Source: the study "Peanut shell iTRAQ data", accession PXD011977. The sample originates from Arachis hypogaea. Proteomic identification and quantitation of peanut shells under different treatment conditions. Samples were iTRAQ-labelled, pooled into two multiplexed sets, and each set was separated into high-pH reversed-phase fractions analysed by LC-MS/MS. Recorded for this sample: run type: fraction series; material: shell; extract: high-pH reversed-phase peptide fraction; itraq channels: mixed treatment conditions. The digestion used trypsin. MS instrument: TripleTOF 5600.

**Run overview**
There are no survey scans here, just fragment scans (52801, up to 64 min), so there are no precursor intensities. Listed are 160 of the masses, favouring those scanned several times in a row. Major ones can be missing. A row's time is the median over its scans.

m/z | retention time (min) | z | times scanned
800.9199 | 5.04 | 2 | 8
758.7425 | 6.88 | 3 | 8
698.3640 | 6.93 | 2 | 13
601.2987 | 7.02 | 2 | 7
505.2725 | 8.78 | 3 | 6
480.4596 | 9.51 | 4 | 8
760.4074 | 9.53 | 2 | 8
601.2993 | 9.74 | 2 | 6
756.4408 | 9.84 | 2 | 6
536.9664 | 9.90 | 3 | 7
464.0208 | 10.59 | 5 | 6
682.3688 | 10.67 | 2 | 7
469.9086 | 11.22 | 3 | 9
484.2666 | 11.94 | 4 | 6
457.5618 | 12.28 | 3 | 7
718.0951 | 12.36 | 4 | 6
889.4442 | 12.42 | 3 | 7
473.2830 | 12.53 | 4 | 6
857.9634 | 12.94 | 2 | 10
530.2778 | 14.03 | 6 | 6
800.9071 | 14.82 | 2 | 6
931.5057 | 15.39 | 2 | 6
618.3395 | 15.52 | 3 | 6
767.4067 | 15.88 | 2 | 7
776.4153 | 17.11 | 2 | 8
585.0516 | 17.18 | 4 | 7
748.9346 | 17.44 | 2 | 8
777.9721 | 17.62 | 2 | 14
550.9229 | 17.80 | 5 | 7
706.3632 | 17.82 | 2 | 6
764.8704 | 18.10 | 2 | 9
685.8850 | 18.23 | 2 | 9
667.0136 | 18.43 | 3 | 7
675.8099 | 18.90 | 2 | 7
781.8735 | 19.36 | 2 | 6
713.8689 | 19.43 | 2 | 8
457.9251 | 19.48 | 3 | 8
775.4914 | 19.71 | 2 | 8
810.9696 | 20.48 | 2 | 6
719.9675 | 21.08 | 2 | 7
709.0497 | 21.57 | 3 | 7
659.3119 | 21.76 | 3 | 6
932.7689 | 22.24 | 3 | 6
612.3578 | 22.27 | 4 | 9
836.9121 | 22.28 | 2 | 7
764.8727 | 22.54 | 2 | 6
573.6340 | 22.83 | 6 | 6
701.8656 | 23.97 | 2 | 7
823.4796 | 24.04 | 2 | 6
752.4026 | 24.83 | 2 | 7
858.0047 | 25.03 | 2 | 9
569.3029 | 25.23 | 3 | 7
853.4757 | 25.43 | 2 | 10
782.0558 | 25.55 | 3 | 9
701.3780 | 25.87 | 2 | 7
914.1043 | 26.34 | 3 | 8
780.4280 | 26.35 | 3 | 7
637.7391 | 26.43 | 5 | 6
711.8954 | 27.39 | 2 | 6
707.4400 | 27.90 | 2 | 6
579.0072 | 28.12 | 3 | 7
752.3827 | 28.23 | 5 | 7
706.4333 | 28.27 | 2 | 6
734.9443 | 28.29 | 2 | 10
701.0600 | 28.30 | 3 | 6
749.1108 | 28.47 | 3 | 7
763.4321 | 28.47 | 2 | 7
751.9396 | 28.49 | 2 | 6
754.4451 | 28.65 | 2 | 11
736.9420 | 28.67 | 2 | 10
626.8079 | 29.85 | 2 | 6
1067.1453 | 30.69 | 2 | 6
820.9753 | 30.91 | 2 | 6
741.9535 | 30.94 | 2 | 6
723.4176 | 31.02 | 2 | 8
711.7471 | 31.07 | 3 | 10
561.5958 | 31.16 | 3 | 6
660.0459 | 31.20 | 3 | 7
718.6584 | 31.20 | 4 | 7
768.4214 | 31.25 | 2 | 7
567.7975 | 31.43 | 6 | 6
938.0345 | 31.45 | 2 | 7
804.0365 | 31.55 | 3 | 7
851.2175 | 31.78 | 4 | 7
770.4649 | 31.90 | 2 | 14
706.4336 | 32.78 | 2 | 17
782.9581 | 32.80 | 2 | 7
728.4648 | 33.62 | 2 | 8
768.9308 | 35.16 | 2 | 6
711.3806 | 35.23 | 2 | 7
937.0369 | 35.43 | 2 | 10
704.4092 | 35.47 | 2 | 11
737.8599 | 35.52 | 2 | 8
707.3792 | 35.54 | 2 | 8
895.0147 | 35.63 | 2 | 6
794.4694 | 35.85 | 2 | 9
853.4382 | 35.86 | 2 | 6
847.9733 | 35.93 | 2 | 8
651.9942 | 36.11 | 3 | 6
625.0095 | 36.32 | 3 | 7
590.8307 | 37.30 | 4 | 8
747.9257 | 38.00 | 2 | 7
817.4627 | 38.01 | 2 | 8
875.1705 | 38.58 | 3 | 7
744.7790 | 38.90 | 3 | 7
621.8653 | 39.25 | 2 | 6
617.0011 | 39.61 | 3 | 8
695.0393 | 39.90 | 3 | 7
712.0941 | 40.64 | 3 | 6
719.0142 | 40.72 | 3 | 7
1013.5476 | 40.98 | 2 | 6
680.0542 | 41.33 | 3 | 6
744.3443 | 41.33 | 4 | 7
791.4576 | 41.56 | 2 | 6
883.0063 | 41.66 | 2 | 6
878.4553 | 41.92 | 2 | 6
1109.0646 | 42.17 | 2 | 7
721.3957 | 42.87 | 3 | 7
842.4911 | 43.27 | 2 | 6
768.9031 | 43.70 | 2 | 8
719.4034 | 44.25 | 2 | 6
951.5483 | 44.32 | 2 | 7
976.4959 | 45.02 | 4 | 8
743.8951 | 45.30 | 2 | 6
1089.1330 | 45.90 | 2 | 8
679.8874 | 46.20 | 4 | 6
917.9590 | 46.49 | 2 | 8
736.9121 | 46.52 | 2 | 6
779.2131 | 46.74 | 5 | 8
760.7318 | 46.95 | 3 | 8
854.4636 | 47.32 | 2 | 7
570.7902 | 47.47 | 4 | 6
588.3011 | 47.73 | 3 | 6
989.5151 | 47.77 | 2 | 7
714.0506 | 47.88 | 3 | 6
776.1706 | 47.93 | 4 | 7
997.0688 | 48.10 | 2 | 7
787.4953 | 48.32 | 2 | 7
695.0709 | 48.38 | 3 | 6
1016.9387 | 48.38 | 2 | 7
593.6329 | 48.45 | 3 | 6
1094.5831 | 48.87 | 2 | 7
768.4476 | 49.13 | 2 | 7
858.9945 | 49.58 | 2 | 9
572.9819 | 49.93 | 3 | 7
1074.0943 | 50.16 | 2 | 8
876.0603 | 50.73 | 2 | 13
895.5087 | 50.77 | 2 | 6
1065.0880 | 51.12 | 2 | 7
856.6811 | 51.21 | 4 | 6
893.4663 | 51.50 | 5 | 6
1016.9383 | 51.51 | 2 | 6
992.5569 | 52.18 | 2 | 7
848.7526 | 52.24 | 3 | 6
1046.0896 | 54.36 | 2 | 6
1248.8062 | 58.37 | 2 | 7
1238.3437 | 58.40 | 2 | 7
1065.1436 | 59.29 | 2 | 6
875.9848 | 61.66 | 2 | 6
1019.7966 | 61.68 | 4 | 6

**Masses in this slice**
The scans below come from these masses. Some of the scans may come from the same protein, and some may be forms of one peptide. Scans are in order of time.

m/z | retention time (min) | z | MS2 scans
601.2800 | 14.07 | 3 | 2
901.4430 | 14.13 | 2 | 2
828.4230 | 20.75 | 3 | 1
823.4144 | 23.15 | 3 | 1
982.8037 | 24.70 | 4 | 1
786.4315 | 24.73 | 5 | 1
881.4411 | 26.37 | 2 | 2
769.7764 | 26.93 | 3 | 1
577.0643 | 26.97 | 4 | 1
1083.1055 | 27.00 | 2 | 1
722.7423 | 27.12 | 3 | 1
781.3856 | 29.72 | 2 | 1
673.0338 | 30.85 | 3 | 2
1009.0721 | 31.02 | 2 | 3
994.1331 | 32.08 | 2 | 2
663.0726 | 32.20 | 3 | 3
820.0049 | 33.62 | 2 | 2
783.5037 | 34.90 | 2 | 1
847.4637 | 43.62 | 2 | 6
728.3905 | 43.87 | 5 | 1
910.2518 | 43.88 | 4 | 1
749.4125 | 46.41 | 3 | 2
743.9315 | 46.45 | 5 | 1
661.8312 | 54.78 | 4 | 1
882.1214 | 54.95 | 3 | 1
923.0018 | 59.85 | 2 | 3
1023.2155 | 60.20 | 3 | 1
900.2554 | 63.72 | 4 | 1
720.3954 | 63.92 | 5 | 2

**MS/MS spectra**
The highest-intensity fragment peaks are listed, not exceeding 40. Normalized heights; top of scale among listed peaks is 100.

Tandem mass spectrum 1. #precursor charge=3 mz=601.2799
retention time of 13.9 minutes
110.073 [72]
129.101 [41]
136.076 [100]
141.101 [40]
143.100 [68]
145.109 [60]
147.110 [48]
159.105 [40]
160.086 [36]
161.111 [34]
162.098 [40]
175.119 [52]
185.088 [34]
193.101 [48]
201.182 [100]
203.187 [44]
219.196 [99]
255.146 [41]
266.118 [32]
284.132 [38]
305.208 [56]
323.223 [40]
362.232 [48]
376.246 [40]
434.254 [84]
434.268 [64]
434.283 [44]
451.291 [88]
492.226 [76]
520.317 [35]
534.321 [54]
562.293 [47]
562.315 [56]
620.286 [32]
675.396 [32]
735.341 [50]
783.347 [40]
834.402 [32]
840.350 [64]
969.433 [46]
Putative peptide: (itraq8)-EQLGTEGYQEMGR (0.99)
Assigned peaks:
| m/z | ion |
|---|---|
| 136.076 | immonium Y |
| 175.119 | y1 |
| 434.254 | b1 |
| 492.226 | y4 |
| 534.321 | a2 |
| 562.315 | b2 |
| 620.286 | y5 |
| 675.396 | b3 |
| 783.347 | y6 |
| 840.350 | y7 |

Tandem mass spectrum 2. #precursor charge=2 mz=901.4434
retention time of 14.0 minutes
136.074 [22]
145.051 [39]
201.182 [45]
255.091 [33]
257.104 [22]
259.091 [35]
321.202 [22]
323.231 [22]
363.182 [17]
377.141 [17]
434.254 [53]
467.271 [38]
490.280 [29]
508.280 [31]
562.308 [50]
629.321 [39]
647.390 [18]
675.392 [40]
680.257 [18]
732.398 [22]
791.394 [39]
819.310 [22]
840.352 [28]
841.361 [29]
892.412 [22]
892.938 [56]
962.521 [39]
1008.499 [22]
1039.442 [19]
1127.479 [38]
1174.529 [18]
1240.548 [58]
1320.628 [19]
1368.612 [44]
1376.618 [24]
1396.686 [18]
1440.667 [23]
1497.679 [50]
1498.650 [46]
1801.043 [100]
Same neutral mass as scan 1, in a different charge state and at about the same time. The peaks in common include scan 1's b1, b2, b3 and y7.
Putative peptide: (itraq8)-EQLGTEGYQEMGR (0.90)
Assigned peaks:
| m/z | ion |
|---|---|
| 136.074 | immonium Y |
| 363.182 | y3 |
| 434.254 | b1 |
| 562.308 | b2 |
| 647.390 | a3 |
| 675.392 | b3 |
| 840.352 | y7 |
| 841.361 | y7 isotope |
| 892.412 | precursor-H2O^2+ |
| 892.938 | precursor-NH3^2+ |
| 962.521 | b6 |
| 1127.479 | y10 |
| 1240.548 | y11 |
| 1368.612 | y12 |

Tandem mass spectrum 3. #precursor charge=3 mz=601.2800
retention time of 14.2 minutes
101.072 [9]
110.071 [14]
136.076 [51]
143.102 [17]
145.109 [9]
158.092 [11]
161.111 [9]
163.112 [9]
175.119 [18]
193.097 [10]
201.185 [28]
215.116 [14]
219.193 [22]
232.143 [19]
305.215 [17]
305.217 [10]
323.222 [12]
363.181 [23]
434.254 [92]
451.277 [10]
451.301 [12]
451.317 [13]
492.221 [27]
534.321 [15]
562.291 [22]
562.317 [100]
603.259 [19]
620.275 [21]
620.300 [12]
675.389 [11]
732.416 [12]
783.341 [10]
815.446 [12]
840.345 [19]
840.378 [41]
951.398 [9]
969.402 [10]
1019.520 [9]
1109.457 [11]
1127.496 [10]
The same precursor as scan 1 and at about the same time. The peaks in common include scan 1's b1, b2, b3, y1, y4, y5 and y6.
Putative peptide: (itraq8)-EQLGTEGYQEMGR (0.99)
Assigned peaks:
| m/z | ion |
|---|---|
| 101.072 | immonium Q |
| 136.076 | immonium Y |
| 158.092 | y1-NH3 |
| 175.119 | y1 |
| 215.116 | y2-NH3 |
| 232.143 | y2 |
| 363.181 | y3 |
| 434.254 | b1 |
| 492.221 | y4 |
| 534.321 | a2 |
| 562.317 | b2 |
| 603.259 | y5-NH3 |
| 620.275 | y5 |
| 675.389 | b3 |
| 732.416 | b4 |
| 783.341 | y6 |
| 815.446 | b5-H2O |
| 840.378 | y7 |
| 951.398 | y8-H2O |
| 969.402 | y8 |
| 1019.520 | b7 |
| 1109.457 | y10-H2O |
| 1127.496 | y10 |

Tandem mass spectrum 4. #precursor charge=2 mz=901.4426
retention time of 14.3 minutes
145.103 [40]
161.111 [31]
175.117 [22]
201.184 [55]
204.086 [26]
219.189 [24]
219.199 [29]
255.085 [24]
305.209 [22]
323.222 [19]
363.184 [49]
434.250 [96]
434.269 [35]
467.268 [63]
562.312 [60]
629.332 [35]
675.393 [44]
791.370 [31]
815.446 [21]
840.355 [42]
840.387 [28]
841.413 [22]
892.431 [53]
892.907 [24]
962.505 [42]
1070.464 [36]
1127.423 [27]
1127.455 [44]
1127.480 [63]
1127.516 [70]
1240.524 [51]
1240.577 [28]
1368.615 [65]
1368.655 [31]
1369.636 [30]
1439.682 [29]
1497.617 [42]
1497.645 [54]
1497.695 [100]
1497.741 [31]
The same precursor as scan 2 and at about the same time. Shared peaks include scan 2's b1, b2, b3, b6, y3, y7, y10 and y12.
Putative peptide: (itraq8)-EQLGTEGYQEMGR (0.99)
Assigned peaks:
| m/z | ion |
|---|---|
| 175.117 | y1 |
| 305.209 | tag ion |
| 363.184 | y3 |
| 434.250 | b1 |
| 562.312 | b2 |
| 675.393 | b3 |
| 815.446 | b5-H2O |
| 840.355 | y7 |
| 892.431 | precursor-H2O^2+ |
| 962.505 | b6 |
| 1070.464 | y9 |
| 1127.480 | y10 |
| 1240.577 | y11 |
| 1368.615 | y12 |
| 1439.682 | b10 |

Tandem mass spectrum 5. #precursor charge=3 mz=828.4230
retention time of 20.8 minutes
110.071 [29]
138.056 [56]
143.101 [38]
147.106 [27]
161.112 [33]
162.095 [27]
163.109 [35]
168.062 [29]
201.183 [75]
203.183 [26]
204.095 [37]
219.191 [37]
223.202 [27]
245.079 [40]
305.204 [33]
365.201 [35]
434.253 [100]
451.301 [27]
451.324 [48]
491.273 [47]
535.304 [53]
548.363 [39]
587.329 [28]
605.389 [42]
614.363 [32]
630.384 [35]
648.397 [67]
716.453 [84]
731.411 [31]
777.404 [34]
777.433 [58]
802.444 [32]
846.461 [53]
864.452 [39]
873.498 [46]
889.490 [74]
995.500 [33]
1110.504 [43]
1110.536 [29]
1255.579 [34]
Putative peptide: (itraq8)-ETIESM(ox)DEQNLSATYK(itraq8) (0.99)
Assigned peaks:
| m/z | ion |
|---|---|
| 434.253 | b1 |
| 451.324 | y1 |
| 535.304 | b2 |
| 630.384 | b3-H2O |
| 648.397 | b3 |
| 777.433 | b4 |
| 846.461 | b5-H2O |
| 864.452 | b5 |
| 873.498 | y5 |
| 1255.579 | b8 |

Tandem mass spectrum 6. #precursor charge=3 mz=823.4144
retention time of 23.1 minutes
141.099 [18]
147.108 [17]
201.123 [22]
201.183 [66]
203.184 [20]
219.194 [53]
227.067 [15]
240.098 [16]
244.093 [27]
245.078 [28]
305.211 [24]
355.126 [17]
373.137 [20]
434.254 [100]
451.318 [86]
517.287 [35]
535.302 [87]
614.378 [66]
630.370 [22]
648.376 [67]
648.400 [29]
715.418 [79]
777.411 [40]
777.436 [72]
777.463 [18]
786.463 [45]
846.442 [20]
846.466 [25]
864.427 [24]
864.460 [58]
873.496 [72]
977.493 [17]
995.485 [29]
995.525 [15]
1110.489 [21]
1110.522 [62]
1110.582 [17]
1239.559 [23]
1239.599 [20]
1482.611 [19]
Putative peptide: (itraq8)-ETIESMDEQNLSATYK(itraq8) picked at isotope +1 (0.55) or (itraq8)-ETIESMDEQN(deam)LSATYK(itraq8) (0.25) or (itraq8)-ETIESMDEQ(deam)NLSATYK(itraq8) (0.05)
Assigned peaks (top candidate):
| m/z | ion |
|---|---|
| 201.123 | internal-LS |
| 227.067 | internal-DE-H2O |
| 245.078 | internal-DE |
| 305.211 | tag ion |
| 434.254 | b1 |
| 451.318 | y1 |
| 517.287 | b2-H2O |
| 535.302 | b2 |
| 614.378 | y2 |
| 630.370 | b3-H2O |
| 648.376 | b3 |
| 715.418 | y3 |
| 777.436 | b4 |
| 786.463 | y4 |
| 846.442 | b5-H2O |
| 864.460 | b5 |
| 873.496 | y5 |
| 977.493 | b6-H2O |
| 995.485 | b6 |
| 1110.522 | b7 |
| 1239.559 | b8 |

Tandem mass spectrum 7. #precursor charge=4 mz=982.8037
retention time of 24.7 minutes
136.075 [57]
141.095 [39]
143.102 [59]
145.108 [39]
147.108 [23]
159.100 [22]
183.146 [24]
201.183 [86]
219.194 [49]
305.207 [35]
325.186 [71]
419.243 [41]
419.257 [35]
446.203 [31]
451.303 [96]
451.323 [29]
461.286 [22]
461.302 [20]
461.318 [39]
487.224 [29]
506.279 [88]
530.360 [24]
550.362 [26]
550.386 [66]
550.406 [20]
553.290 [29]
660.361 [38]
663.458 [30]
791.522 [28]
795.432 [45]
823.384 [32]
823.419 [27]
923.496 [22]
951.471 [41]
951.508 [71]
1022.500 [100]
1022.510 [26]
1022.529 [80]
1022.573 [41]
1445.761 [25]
Putative peptide: (itraq8)-NSPGYQAPLNVEQPK(itraq8)PQFNYQQQLVK(itraq8) (0.90)
Assigned peaks:
| m/z | ion |
|---|---|
| 136.075 | immonium Y |
| 325.186 | internal-PLN |
| 419.257 | b1 |
| 446.203 | internal-PGYQ |
| 451.323 | y1 |
| 487.224 | internal-PQFN |
| 506.279 | b2 |
| 550.386 | y2 |
| 660.361 | b4 |
| 663.458 | y3 |
| 791.522 | y4 |
| 823.419 | b5 |
| 951.471 | b6 |
| 1022.529 | b7 |
| 1445.761 | b11 |

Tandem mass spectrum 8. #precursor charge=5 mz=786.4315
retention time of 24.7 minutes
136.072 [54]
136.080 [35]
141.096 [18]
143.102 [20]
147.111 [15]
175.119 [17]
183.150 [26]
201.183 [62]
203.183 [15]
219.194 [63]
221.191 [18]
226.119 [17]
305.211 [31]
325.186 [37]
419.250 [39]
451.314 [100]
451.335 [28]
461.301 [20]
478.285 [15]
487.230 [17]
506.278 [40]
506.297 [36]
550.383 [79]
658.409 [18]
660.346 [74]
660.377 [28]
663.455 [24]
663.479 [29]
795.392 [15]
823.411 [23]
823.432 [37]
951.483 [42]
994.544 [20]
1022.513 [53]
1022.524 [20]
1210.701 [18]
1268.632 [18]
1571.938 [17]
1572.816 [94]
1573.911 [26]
Same neutral mass as scan 7, in a different charge state and at about the same time. Shared peaks include that scan's b1, b2, b4, b5, b6, b7, y1 and y2.
Putative peptide: (itraq8)-NSPGYQAPLNVEQPK(itraq8)PQFNYQQQLVK(itraq8) (0.90)
Assigned peaks:
| m/z | ion |
|---|---|
| 136.072 | immonium Y |
| 305.211 | tag ion |
| 325.186 | internal-PLN |
| 419.250 | b1 |
| 451.314 | y1 |
| 478.285 | a2 |
| 487.230 | internal-PQFN |
| 506.278 | b2 |
| 550.383 | y2 |
| 658.409 | internal-QPK(itraq8) |
| 660.346 | b4 |
| 663.479 | y3 |
| 823.432 | b5 |
| 951.483 | b6 |
| 1022.524 | b7 |
| 1210.701 | y7 |

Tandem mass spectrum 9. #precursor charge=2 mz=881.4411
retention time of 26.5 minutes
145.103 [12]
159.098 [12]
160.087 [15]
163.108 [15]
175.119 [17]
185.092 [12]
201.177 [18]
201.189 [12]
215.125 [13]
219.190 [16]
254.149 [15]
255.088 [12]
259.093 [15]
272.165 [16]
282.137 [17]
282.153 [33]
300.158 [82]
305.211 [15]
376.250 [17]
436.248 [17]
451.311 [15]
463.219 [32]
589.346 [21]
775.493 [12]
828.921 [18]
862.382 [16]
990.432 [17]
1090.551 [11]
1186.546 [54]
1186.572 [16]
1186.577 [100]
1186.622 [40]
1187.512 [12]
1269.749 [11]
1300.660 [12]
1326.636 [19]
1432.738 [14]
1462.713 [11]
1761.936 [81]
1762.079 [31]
Putative peptide: (ac)-ASVYIPVQNSEEEVR (0.90)
Assigned peaks:
| m/z | ion |
|---|---|
| 175.119 | y1 |
| 272.165 | a3 |
| 300.158 | b3 |
| 463.219 | b4 |
| 862.382 | y7 |
| 990.432 | y8 |
| 1186.572 | y10 |
| 1462.713 | y12 |

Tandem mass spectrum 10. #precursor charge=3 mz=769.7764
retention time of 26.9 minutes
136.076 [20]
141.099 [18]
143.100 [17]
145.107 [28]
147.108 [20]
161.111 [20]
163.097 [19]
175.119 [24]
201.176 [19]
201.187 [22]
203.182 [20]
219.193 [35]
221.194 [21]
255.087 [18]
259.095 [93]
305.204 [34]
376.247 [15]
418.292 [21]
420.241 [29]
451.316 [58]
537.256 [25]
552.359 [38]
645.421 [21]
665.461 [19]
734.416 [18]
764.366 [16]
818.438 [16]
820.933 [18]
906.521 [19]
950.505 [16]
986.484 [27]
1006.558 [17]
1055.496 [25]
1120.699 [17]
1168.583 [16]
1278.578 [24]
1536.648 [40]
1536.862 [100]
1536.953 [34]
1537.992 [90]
Putative peptide: (itraq8)-DGTGVHDSIVNQLLTK(itraq8) picked at isotope +2 (0.75) or something unlisted (0.25)
Assigned peaks:
| m/z | ion |
|---|---|
| 420.241 | b1 |
| 451.316 | y1 |
| 537.256 | b8^2+ |
| 552.359 | y2 |
| 665.461 | y3 |
| 820.933 | b13^2+ |
| 906.521 | y14-NH3^2+ |
| 986.484 | b7 |
| 1055.496 | b8-H2O |
| 1168.583 | b9-H2O |

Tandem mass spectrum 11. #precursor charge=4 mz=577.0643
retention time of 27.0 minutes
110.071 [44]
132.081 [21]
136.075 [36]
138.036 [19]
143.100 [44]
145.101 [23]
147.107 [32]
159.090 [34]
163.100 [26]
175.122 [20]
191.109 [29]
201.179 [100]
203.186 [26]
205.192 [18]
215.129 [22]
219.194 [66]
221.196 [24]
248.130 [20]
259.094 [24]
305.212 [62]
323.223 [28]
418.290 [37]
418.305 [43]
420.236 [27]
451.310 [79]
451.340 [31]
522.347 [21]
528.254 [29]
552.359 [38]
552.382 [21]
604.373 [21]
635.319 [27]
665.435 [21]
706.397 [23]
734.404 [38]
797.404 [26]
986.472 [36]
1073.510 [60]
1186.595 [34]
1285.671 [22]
Putative peptide: (itraq8)-DGTGVHDSIVNQLLTK(itraq8) (0.99)
Assigned peaks:
| m/z | ion |
|---|---|
| 110.071 | immonium H |
| 305.212 | tag ion |
| 420.236 | b1 |
| 451.310 | y1 |
| 528.254 | b8-H2O^2+ |
| 552.359 | y2 |
| 635.319 | b4 |
| 665.435 | y3 |
| 706.397 | a5 |
| 734.404 | b5 |
| 986.472 | b7 |
| 1073.510 | b8 |
| 1186.595 | b9 |
| 1285.671 | b10 |

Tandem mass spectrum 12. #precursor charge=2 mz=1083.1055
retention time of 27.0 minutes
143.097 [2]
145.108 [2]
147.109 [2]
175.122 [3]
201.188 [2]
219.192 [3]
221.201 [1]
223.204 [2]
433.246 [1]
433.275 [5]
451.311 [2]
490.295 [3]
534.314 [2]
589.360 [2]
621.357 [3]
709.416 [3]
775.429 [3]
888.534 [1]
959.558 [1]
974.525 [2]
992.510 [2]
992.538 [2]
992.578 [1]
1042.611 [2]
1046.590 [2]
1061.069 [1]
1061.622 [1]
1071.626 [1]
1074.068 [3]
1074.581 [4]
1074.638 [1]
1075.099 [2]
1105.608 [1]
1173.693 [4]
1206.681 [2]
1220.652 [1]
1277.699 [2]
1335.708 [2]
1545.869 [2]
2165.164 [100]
Putative peptide: (itraq8)-GQVWLATIPADGSGGK(itraq8) (0.98)
Assigned peaks:
| m/z | ion |
|---|---|
| 451.311 | y1 |
| 490.295 | b2 |
| 589.360 | b3 |
| 709.416 | y5 |
| 775.429 | b4 |
| 888.534 | b5 |
| 959.558 | b6 |
| 974.525 | y8-H2O |
| 992.538 | y8 |
| 1042.611 | b7-H2O |
| 1074.581 | precursor-NH3^2+ |
| 1105.608 | y9 |
| 1173.693 | b8 |
| 1206.681 | y10 |
| 1277.699 | y11 |

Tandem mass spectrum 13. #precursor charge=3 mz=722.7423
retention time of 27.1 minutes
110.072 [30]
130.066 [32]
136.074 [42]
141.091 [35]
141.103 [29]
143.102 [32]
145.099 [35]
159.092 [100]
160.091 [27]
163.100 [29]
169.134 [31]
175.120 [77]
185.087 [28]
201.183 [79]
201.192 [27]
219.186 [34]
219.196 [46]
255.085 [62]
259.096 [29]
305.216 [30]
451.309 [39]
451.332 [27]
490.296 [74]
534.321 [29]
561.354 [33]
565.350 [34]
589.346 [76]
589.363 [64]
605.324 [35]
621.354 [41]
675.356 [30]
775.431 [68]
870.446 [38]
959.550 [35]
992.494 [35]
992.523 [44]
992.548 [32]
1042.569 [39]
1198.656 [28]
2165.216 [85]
Putative peptide: (itraq8)-GQVWLATIPADGSGGK(itraq8) picked at isotope +1 (0.85) or something unlisted (0.15)
Assigned peaks:
| m/z | ion |
|---|---|
| 159.092 | immonium W |
| 451.309 | y1 |
| 490.296 | b2 |
| 561.354 | a3 |
| 565.350 | y3 |
| 589.363 | b3 |
| 775.431 | b4 |
| 959.550 | b6 |
| 992.523 | y8 |
| 1042.569 | b7-H2O |

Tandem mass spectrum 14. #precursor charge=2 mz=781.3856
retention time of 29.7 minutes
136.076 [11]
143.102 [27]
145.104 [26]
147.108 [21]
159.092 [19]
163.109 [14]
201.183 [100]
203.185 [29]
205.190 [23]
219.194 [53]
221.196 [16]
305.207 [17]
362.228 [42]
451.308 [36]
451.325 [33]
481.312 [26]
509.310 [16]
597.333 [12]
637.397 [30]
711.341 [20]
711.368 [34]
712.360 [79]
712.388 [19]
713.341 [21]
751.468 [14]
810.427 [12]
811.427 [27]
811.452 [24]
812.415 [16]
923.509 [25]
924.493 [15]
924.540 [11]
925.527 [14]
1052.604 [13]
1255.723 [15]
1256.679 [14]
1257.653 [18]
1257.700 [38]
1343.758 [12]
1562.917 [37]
Putative peptide: unidentified

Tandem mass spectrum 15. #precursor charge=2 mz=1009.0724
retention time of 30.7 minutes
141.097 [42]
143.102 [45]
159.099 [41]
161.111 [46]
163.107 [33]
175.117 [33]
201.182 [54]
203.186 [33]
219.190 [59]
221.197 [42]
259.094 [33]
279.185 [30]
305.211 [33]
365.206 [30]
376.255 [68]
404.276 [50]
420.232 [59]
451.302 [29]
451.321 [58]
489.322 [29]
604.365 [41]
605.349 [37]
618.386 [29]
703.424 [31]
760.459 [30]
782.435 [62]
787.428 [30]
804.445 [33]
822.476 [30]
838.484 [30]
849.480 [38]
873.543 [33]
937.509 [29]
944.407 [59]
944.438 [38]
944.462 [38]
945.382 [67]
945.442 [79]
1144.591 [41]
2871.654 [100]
Putative peptide: (itraq8)-DAIVGLPGVTGLSTEQR (0.90)
Assigned peaks:
| m/z | ion |
|---|---|
| 175.117 | y1 |
| 305.211 | tag ion |
| 420.232 | b1 |
| 604.365 | b3 |
| 703.424 | b4 |
| 760.459 | b5 |
| 873.543 | b6 |
| 1144.591 | y11 |

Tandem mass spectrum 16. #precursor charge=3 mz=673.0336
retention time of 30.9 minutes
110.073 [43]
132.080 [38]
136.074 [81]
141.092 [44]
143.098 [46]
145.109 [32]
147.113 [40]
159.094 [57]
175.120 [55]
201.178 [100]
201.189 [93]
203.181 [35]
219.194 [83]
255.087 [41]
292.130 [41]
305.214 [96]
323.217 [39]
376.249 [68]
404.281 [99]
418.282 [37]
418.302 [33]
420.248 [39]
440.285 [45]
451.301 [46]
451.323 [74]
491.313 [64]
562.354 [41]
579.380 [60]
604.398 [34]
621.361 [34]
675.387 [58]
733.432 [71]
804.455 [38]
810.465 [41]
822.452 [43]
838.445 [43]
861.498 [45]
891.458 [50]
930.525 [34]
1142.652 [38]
Putative peptide: (itraq8)-DAIVGLPGVTGLSTEQR (0.60) or something unlisted (0.40)
Assigned peaks:
| m/z | ion |
|---|---|
| 175.120 | y1 |
| 305.214 | tag ion |
| 420.248 | b1 |
| 891.458 | y8 |

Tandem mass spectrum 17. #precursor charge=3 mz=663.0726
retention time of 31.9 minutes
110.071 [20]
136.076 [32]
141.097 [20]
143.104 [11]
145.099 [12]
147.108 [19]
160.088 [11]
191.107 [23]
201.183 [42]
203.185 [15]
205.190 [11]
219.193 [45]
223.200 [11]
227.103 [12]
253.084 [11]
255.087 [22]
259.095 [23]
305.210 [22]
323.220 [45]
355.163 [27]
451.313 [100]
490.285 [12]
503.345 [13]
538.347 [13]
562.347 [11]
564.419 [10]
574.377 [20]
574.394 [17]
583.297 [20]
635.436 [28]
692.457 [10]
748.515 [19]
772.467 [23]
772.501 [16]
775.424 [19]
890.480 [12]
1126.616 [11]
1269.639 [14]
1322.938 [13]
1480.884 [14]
Putative peptide: (itraq8)-VVAPTPEQIIAIK(itraq8) (0.99)
Assigned peaks:
| m/z | ion |
|---|---|
| 305.210 | tag ion |
| 451.313 | y1 |
| 503.345 | b2 |
| 574.394 | b3 |
| 635.436 | y3 |
| 748.515 | y4 |
| 772.501 | b5 |
| 1126.616 | b8 |

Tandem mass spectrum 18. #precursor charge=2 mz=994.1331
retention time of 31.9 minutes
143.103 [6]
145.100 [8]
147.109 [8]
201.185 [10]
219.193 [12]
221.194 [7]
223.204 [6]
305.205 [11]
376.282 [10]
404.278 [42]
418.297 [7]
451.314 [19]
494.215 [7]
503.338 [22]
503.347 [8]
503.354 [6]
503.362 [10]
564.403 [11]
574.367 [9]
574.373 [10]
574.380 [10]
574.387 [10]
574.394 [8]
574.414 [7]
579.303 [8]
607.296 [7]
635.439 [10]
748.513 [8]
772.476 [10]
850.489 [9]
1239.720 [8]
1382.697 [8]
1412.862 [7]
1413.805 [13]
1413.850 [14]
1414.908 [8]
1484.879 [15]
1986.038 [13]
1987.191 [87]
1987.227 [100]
Same neutral mass as scan 17, in a different charge state and at about the same time. Shared peaks include that scan's b2, b3, y1, y3 and y4.
Putative peptide: (itraq8)-VVAPTPEQIIAIK(itraq8) (0.99)
Assigned peaks:
| m/z | ion |
|---|---|
| 376.282 | a1 |
| 404.278 | b1 |
| 451.314 | y1 |
| 503.347 | b2 |
| 564.403 | y2 |
| 574.387 | b3 |
| 635.439 | y3 |
| 748.513 | y4 |
| 772.476 | b5 |
| 1239.720 | b9 |
| 1413.850 | y10 |
| 1484.879 | y11 |
| 1987.227 | precursor |

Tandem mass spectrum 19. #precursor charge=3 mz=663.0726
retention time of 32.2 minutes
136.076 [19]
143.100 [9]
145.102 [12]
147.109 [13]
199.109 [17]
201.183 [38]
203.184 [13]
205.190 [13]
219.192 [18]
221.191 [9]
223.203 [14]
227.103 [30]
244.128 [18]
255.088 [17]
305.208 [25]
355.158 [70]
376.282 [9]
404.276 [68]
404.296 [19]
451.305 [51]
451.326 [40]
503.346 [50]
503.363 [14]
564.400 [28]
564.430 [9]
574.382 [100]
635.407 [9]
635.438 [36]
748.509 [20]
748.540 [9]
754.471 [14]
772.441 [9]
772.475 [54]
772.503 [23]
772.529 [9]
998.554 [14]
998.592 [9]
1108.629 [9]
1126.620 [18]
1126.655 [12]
Same precursor as scan 17 and at about the same time. Recurring here: scan 17's b2, b3, y3 and y4.
Putative peptide: (itraq8)-VVAPTPEQIIAIK(itraq8) (0.99)
Assigned peaks:
| m/z | ion |
|---|---|
| 199.109 | internal-PT |
| 227.103 | internal-PE |
| 305.208 | tag ion |
| 355.158 | internal-PEQ |
| 376.282 | a1 |
| 404.276 | b1 |
| 451.326 | y1 |
| 503.346 | b2 |
| 564.400 | y2 |
| 574.382 | b3 |
| 635.438 | y3 |
| 748.509 | y4 |
| 754.471 | b5-H2O |
| 772.475 | b5 |
| 998.592 | b7 |
| 1108.629 | b8-H2O |
| 1126.655 | b8 |

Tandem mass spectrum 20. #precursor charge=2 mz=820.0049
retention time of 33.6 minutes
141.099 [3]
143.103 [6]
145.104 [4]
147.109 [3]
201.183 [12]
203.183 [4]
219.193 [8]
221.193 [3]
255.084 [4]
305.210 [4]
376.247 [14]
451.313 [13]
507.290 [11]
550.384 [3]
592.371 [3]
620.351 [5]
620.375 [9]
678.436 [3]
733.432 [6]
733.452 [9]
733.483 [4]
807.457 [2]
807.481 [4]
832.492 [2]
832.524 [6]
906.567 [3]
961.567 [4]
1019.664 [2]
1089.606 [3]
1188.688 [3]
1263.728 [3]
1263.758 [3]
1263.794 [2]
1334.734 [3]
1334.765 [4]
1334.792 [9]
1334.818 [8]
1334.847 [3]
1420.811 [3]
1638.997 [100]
Putative peptide: (itraq8)-AMLLVEQVK(itraq8) (0.99)
Assigned peaks:
| m/z | ion |
|---|---|
| 305.210 | tag ion |
| 376.247 | b1 |
| 451.313 | y1 |
| 507.290 | b2 |
| 550.384 | y2 |
| 592.371 | a3 |
| 620.375 | b3 |
| 678.436 | y3 |
| 733.452 | b4 |
| 807.481 | y4 |
| 832.524 | b5 |
| 906.567 | y5 |
| 961.567 | b6 |
| 1089.606 | b7 |
| 1188.688 | b8 |
| 1263.758 | y8 |
| 1638.997 | precursor |

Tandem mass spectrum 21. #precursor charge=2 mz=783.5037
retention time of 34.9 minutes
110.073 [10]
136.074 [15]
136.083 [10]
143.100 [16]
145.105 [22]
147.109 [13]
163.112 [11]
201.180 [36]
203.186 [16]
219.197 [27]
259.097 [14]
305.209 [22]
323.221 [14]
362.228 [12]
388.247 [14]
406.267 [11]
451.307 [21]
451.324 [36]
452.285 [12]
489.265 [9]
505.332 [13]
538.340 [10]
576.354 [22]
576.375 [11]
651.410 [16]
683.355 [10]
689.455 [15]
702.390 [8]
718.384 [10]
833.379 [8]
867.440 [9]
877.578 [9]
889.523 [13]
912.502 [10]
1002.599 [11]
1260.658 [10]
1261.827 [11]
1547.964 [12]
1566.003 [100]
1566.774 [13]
Putative peptide: (itraq8)-TVAIAEILK(itraq8) (0.99)
Assigned peaks:
| m/z | ion |
|---|---|
| 406.267 | b1 |
| 451.324 | y1 |
| 505.332 | b2 |
| 576.375 | b3 |
| 689.455 | b4 |
| 877.578 | y5 |
| 889.523 | b6 |
| 1002.599 | b7 |

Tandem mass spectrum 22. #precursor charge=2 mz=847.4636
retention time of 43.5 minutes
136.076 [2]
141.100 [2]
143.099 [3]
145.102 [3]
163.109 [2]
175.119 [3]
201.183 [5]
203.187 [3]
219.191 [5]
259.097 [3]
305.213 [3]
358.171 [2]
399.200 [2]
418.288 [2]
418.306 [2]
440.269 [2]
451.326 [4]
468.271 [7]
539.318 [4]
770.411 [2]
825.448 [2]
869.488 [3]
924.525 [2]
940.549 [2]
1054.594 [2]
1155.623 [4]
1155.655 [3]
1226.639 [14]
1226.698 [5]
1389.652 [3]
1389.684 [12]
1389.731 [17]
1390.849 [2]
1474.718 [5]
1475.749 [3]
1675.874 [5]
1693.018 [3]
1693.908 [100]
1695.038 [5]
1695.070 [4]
Putative peptide: (itraq8)-YATNAVTSFIFR (0.90)
Assigned peaks:
| m/z | ion |
|---|---|
| 136.076 | immonium Y |
| 175.119 | y1 |
| 305.213 | tag ion |
| 468.271 | b1 |
| 539.318 | b2 |
| 770.411 | y6 |
| 825.448 | b5 |
| 869.488 | y7 |
| 924.525 | b6 |
| 1155.623 | y10 |
| 1226.639 | y11 |

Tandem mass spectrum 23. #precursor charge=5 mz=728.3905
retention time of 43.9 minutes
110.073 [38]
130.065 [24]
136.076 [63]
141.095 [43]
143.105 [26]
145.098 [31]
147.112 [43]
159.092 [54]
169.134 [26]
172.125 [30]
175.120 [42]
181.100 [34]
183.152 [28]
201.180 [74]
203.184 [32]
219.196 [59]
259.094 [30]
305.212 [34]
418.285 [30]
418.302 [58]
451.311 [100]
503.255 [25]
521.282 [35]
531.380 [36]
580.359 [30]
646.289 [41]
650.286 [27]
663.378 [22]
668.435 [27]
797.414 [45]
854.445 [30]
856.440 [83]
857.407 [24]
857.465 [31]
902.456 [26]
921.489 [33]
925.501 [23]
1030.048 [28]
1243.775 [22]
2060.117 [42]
Putative peptide: (itraq8)-ILHSGK(itraq8)PDNLMDEIPTVVVDPLPAGMDR (0.90)
Assigned peaks:
| m/z | ion |
|---|---|
| 110.073 | immonium H |
| 175.120 | y1 |
| 305.212 | tag ion |
| 418.302 | b1 |
| 531.380 | b2 |
| 646.289 | y6 |
| 668.435 | b3 |
| 856.440 | y8 |
| 1030.048 | b13^2+ |

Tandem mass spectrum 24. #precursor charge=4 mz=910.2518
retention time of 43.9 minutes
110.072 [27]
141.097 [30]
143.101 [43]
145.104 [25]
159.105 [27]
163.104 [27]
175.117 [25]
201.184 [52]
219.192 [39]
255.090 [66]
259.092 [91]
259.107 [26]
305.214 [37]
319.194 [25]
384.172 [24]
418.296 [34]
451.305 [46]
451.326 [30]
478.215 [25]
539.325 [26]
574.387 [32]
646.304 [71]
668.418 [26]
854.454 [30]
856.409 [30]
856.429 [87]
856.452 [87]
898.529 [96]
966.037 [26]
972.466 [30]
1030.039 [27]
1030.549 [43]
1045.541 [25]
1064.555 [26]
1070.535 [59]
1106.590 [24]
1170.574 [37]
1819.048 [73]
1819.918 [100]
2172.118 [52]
Same neutral mass as scan 23, in a different charge state and at about the same time. Recurring here: that scan's b1, b13^2+, y1, y6 and y8.
Putative peptide: (itraq8)-ILHSGK(itraq8)PDNLMDEIPTVVVDPLPAGMDR (0.90)
Assigned peaks:
| m/z | ion |
|---|---|
| 110.072 | immonium H |
| 175.117 | y1 |
| 305.214 | tag ion |
| 418.296 | b1 |
| 478.215 | y4 |
| 646.304 | y6 |
| 856.429 | y8 |
| 1030.039 | b13^2+ |
| 1030.549 | b13^2+ isotope |
| 1070.535 | y10 |

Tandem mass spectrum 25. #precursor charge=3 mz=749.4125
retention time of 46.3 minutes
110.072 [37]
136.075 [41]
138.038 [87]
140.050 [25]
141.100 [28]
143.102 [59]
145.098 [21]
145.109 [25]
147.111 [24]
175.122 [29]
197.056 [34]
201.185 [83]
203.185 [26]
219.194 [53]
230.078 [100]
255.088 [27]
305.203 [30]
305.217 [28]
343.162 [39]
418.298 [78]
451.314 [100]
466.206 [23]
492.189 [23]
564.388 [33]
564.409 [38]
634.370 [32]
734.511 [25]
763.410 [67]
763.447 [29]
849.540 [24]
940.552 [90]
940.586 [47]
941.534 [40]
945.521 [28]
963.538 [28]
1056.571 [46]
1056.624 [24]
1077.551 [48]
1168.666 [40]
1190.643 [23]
Putative peptide: (itraq8)-ALGREDMIDRFWK(itraq8) picked at isotope +1 (0.45) or (itraq8)-ITDNTGRSM(ox)LDSAIK(itraq8) (0.05) or something unlisted (0.50)
Different peptides fit this precursor.
Assigned peaks (top candidate):
| m/z | ion |
|---|---|
| 451.314 | y1 |
| 940.552 | y4 |
| 1077.551 | b7 |
| 1168.666 | y6 |
| 1190.643 | b8 |

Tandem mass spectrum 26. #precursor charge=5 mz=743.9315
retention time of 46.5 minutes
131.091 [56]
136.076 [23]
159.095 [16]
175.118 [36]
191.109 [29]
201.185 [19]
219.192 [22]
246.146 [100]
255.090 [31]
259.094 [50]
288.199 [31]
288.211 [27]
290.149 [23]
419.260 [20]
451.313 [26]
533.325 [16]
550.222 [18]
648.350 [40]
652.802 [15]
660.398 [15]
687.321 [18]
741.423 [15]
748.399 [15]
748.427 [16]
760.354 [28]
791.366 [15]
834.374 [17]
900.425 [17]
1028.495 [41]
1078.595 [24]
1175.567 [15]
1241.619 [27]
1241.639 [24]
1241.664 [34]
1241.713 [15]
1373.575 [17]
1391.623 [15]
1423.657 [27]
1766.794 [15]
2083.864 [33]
Putative peptide: (itraq8)-LDDHDQFESAGLDDSVEDVRDFDQIMEDR (0.99)
Assigned peaks:
| m/z | ion |
|---|---|
| 175.118 | y1 |
| 290.149 | y2 |
| 533.325 | b2 |
| 550.222 | y4 |
| 648.350 | b3 |
| 652.802 | b8^2+ |
| 687.321 | b9-H2O^2+ |
| 760.354 | b11^2+ |
| 791.366 | y6 |
| 834.374 | y13^2+ |
| 900.425 | b5 |
| 1028.495 | b6 |
| 1175.567 | b7 |
| 1391.623 | b9 |
| 1423.657 | y11 |
| 1766.794 | y14 |
| 2083.864 | y17 |

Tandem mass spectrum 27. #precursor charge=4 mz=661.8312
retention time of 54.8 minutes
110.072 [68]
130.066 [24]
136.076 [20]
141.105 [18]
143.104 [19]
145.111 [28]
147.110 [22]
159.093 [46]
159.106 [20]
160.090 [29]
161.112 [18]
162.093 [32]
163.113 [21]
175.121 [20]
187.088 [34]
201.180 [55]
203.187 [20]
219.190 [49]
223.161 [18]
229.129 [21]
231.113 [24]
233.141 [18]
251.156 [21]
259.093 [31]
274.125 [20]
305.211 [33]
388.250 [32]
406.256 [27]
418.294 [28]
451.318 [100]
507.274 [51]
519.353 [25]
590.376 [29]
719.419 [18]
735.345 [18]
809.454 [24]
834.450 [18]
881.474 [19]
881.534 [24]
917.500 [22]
Putative peptide: (itraq8)-TLAEESFFSWFGETEQK(itraq8) (0.90)
Assigned peaks:
| m/z | ion |
|---|---|
| 159.093 | immonium W |
| 305.211 | tag ion |
| 406.256 | b1 |
| 451.318 | y1 |
| 519.353 | b2 |
| 590.376 | b3 |
| 719.419 | b4 |
| 809.454 | y4 |
| 917.500 | b6-H2O |

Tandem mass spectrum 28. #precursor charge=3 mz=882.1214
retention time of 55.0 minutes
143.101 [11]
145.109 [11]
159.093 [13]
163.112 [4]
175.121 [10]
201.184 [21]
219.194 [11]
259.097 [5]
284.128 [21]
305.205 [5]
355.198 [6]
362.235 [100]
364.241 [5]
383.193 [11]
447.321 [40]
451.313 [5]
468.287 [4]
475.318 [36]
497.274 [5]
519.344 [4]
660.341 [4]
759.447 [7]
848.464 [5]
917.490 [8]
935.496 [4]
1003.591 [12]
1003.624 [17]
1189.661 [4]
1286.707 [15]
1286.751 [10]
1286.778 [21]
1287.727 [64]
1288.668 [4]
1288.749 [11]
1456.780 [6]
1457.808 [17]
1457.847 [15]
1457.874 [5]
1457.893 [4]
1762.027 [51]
Putative peptide: (itraq8)-TLAEESFFSWFGETEQK(itraq8) (0.90)
Assigned peaks:
| m/z | ion |
|---|---|
| 159.093 | immonium W |
| 451.313 | y1 |
| 519.344 | b2 |
| 848.464 | b5 |
| 917.490 | b6-H2O |
| 935.496 | b6 |

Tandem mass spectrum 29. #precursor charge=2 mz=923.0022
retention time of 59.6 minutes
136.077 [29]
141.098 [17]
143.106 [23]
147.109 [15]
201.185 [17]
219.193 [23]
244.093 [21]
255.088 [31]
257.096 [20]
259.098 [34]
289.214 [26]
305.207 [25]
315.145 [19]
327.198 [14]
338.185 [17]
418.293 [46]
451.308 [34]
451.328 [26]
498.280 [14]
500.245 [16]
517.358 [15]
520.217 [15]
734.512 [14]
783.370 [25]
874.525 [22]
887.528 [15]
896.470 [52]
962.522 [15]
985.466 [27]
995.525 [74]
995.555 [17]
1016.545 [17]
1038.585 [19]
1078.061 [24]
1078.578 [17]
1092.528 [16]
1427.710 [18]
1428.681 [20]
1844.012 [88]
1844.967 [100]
Putative peptide: (itraq8)-ISLLEWFANEYR (0.90)
Assigned peaks:
| m/z | ion |
|---|---|
| 136.077 | immonium Y |
| 338.185 | y2 |
| 418.293 | b1 |
| 985.466 | y7 |
| 1427.710 | y11 |

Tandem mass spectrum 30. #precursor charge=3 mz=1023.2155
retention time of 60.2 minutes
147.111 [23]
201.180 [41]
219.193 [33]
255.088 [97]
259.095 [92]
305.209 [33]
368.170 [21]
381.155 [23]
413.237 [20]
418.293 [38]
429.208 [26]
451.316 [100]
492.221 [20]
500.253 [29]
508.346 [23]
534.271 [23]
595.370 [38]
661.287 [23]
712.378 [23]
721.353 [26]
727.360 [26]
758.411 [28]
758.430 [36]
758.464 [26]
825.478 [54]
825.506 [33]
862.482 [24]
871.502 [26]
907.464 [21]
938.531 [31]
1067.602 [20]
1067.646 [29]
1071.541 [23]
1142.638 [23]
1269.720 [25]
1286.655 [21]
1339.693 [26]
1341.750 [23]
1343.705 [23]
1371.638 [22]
Putative peptide: (itraq8)-LYMLIEMAAQGAQGGSAEAIYSGK(itraq8) (0.90)
Assigned peaks:
| m/z | ion |
|---|---|
| 305.209 | tag ion |
| 418.293 | b1 |
| 451.316 | y1 |
| 508.346 | y2 |
| 595.370 | y3 |
| 758.430 | y4 |
| 825.478 | b4 |
| 871.502 | y5 |
| 1067.602 | b6 |
| 1142.638 | y8 |
| 1343.705 | y11 |

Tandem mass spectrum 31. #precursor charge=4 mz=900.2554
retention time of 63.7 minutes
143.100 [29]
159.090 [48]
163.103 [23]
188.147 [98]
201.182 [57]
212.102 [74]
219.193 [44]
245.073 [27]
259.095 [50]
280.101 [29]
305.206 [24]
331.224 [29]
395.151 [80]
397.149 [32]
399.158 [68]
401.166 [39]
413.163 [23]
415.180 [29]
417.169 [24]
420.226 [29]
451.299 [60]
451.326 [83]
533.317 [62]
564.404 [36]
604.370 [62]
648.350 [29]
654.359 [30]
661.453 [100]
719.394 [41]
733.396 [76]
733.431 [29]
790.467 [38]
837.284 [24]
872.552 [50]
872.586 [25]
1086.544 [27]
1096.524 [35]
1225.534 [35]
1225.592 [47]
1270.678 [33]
Putative peptide: (itraq8)-DLAEFTDEVAEIIK(itraq8)EDLWPNPLK(itraq8) (0.90)
Assigned peaks:
| m/z | ion |
|---|---|
| 159.090 | immonium W |
| 415.180 | internal-DEVA |
| 451.326 | y1 |
| 533.317 | b2 |
| 564.404 | y2 |
| 604.370 | b3 |
| 661.453 | y3 |
| 733.396 | b4 |
| 790.467 | internal-IK(itraq8)ED |
| 872.552 | y5 |
| 1225.592 | b8 |
| 1270.678 | b17^2+ |

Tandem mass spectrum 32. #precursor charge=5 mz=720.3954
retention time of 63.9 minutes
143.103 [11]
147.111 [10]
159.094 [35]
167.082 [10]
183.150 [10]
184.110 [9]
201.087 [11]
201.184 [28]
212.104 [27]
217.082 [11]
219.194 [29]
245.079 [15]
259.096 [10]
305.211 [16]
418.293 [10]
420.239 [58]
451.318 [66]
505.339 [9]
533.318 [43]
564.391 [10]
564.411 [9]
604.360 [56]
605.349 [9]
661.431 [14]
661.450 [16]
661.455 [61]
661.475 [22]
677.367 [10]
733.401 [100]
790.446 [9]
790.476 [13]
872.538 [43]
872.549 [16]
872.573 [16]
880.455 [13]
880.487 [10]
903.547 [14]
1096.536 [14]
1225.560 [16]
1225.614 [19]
The same neutral mass as scan 31, in a different charge state and at about the same time. Shared peaks include scan 31's b2, b3, b4, y1, y3 and y5.
Putative peptide: (itraq8)-DLAEFTDEVAEIIK(itraq8)EDLWPNPLK(itraq8) (0.90)
Assigned peaks:
| m/z | ion |
|---|---|
| 159.094 | immonium W |
| 201.087 | internal-AE |
| 212.104 | internal-PN |
| 217.082 | internal-TD |
| 305.211 | tag ion |
| 420.239 | b1 |
| 451.318 | y1 |
| 533.318 | b2 |
| 604.360 | b3 |
| 661.455 | y3 |
| 733.401 | b4 |
| 872.549 | y5 |
| 1096.536 | b7 |

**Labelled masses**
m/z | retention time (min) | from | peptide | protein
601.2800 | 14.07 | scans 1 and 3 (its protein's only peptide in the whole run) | (itraq8)-EQLGTEGYQEMGR | Uncharacterized protein (A0A445EAK4) (rests on one peptide)
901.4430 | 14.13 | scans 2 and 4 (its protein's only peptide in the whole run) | (itraq8)-EQLGTEGYQEMGR | Uncharacterized protein (A0A445EAK4) (rests on one peptide)
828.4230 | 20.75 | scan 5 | (itraq8)-ETIESM(ox)DEQNLSATYK(itraq8) | a variant or close relative of Bet v I/Major latex protein domain-containing protein (A0A444XZU4)
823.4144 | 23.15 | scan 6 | (itraq8)-ETIESMDEQNLSATYK(itraq8) picked at isotope +1 (modification uncertain) | a variant or close relative of Bet v I/Major latex protein domain-containing protein (A0A444XZU4)
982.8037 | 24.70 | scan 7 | (itraq8)-NSPGYQAPLNVEQPK(itraq8)PQFNYQQQLVK(itraq8) | DNA/RNA-binding protein Alba-like domain-containing protein (A0A444ZMX2)
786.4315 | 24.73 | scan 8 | (itraq8)-NSPGYQAPLNVEQPK(itraq8)PQFNYQQQLVK(itraq8) | DNA/RNA-binding protein Alba-like domain-containing protein (A0A444ZMX2)
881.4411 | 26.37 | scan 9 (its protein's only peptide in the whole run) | (ac)-ASVYIPVQNSEEEVR | Uncharacterized protein (A0A445A1L1) (rests on one peptide)
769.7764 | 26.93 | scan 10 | (itraq8)-DGTGVHDSIVNQLLTK(itraq8) picked at isotope +2 (uncertain) | Vesicle-fusing ATPase (A0A444ZWR3), if the peptide is right
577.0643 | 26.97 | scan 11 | (itraq8)-DGTGVHDSIVNQLLTK(itraq8) | Vesicle-fusing ATPase (A0A444ZWR3)
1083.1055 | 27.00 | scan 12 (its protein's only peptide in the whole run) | (itraq8)-GQVWLATIPADGSGGK(itraq8) | Glucose/Sorbosone dehydrogenase domain-containing protein (A0A445B069) (rests on one peptide)
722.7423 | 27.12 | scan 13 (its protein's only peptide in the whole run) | (itraq8)-GQVWLATIPADGSGGK(itraq8) picked at isotope +1 | Glucose/Sorbosone dehydrogenase domain-containing protein (A0A445B069) (rests on one peptide)
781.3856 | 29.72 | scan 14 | unlabelled | -
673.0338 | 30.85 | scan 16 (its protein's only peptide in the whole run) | (itraq8)-DAIVGLPGVTGLSTEQR (uncertain) | ABC transporter G family member (A0A444Y907), if the peptide is right (rests on one peptide)
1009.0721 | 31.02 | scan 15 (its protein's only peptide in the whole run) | (itraq8)-DAIVGLPGVTGLSTEQR | ABC transporter G family member (A0A444Y907) (rests on one peptide)
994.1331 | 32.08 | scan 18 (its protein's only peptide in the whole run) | (itraq8)-VVAPTPEQIIAIK(itraq8) | U2A'/phosphoprotein 32 family A C-terminal domain-containing protein (A0A445DG83) (rests on one peptide)
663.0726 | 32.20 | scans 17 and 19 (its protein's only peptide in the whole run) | (itraq8)-VVAPTPEQIIAIK(itraq8) | U2A'/phosphoprotein 32 family A C-terminal domain-containing protein (A0A445DG83) (rests on one peptide)
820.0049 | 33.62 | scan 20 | (itraq8)-AMLLVEQVK(itraq8) | Vesicle-fusing ATPase (A0A444ZWR3)
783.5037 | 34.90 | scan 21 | (itraq8)-TVAIAEILK(itraq8) | DNA/RNA-binding protein Alba-like domain-containing protein (A0A444ZMX2)
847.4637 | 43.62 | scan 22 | (itraq8)-YATNAVTSFIFR | Aspartyl aminopeptidase (A0A445EQP7)
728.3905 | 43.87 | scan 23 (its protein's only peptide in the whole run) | (itraq8)-ILHSGK(itraq8)PDNLMDEIPTVVVDPLPAGMDR | Hydroxyproline O-arabinosyltransferase-like domain-containing protein (A0A445C049) (rests on one peptide)
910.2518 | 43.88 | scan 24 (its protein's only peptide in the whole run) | (itraq8)-ILHSGK(itraq8)PDNLMDEIPTVVVDPLPAGMDR | Hydroxyproline O-arabinosyltransferase-like domain-containing protein (A0A445C049) (rests on one peptide)
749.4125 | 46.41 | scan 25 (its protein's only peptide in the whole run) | (itraq8)-ALGREDMIDRFWK(itraq8) picked at isotope +1 (only a guess) | Pentatricopeptide repeat-containing protein (A0A444WNX2), if the peptide is right (rests on one peptide)
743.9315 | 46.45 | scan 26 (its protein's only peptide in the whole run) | (itraq8)-LDDHDQFESAGLDDSVEDVRDFDQIMEDR | DNA replication licensing factor MCM2 (A0A445EM19) (rests on one peptide)
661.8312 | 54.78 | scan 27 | (itraq8)-TLAEESFFSWFGETEQK(itraq8) | NAP1-related protein (A0A444ZQ09)
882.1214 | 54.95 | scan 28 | (itraq8)-TLAEESFFSWFGETEQK(itraq8) | NAP1-related protein (A0A444ZQ09)
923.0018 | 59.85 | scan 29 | (itraq8)-ISLLEWFANEYR | eRF1/Pelota-like N-terminal domain-containing protein (A0A445D0X9)
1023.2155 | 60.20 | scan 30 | (itraq8)-LYMLIEMAAQGAQGGSAEAIYSGK(itraq8) | Vesicle-fusing ATPase (A0A444ZWR3)
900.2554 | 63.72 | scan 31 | (itraq8)-DLAEFTDEVAEIIK(itraq8)EDLWPNPLK(itraq8) | NAP1-related protein (A0A444ZQ09)
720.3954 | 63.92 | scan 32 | (itraq8)-DLAEFTDEVAEIIK(itraq8)EDLWPNPLK(itraq8) | NAP1-related protein (A0A444ZQ09)

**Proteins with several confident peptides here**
- Scans 7, 8 and 21: 2 peptides of DNA/RNA-binding protein Alba-like domain-containing protein (Ahy_B04g072291, A0A444ZMX2). These scans cover residues 60-68 and 120-145 of its 318 residues.
- Scans 11, 20 and 30: 3 peptides of Vesicle-fusing ATPase (Ahy_B03g063224, A0A444ZWR3). These scans cover residues 348-363, 524-532 and 708-731 of its 748 residues. Scan 10 may belong here too.
- Scans 27, 28, 31 and 32: 2 peptides of NAP1-related protein (Ahy_B04g073274, A0A444ZQ09). These scans cover residues 178-217 of its 255 residues.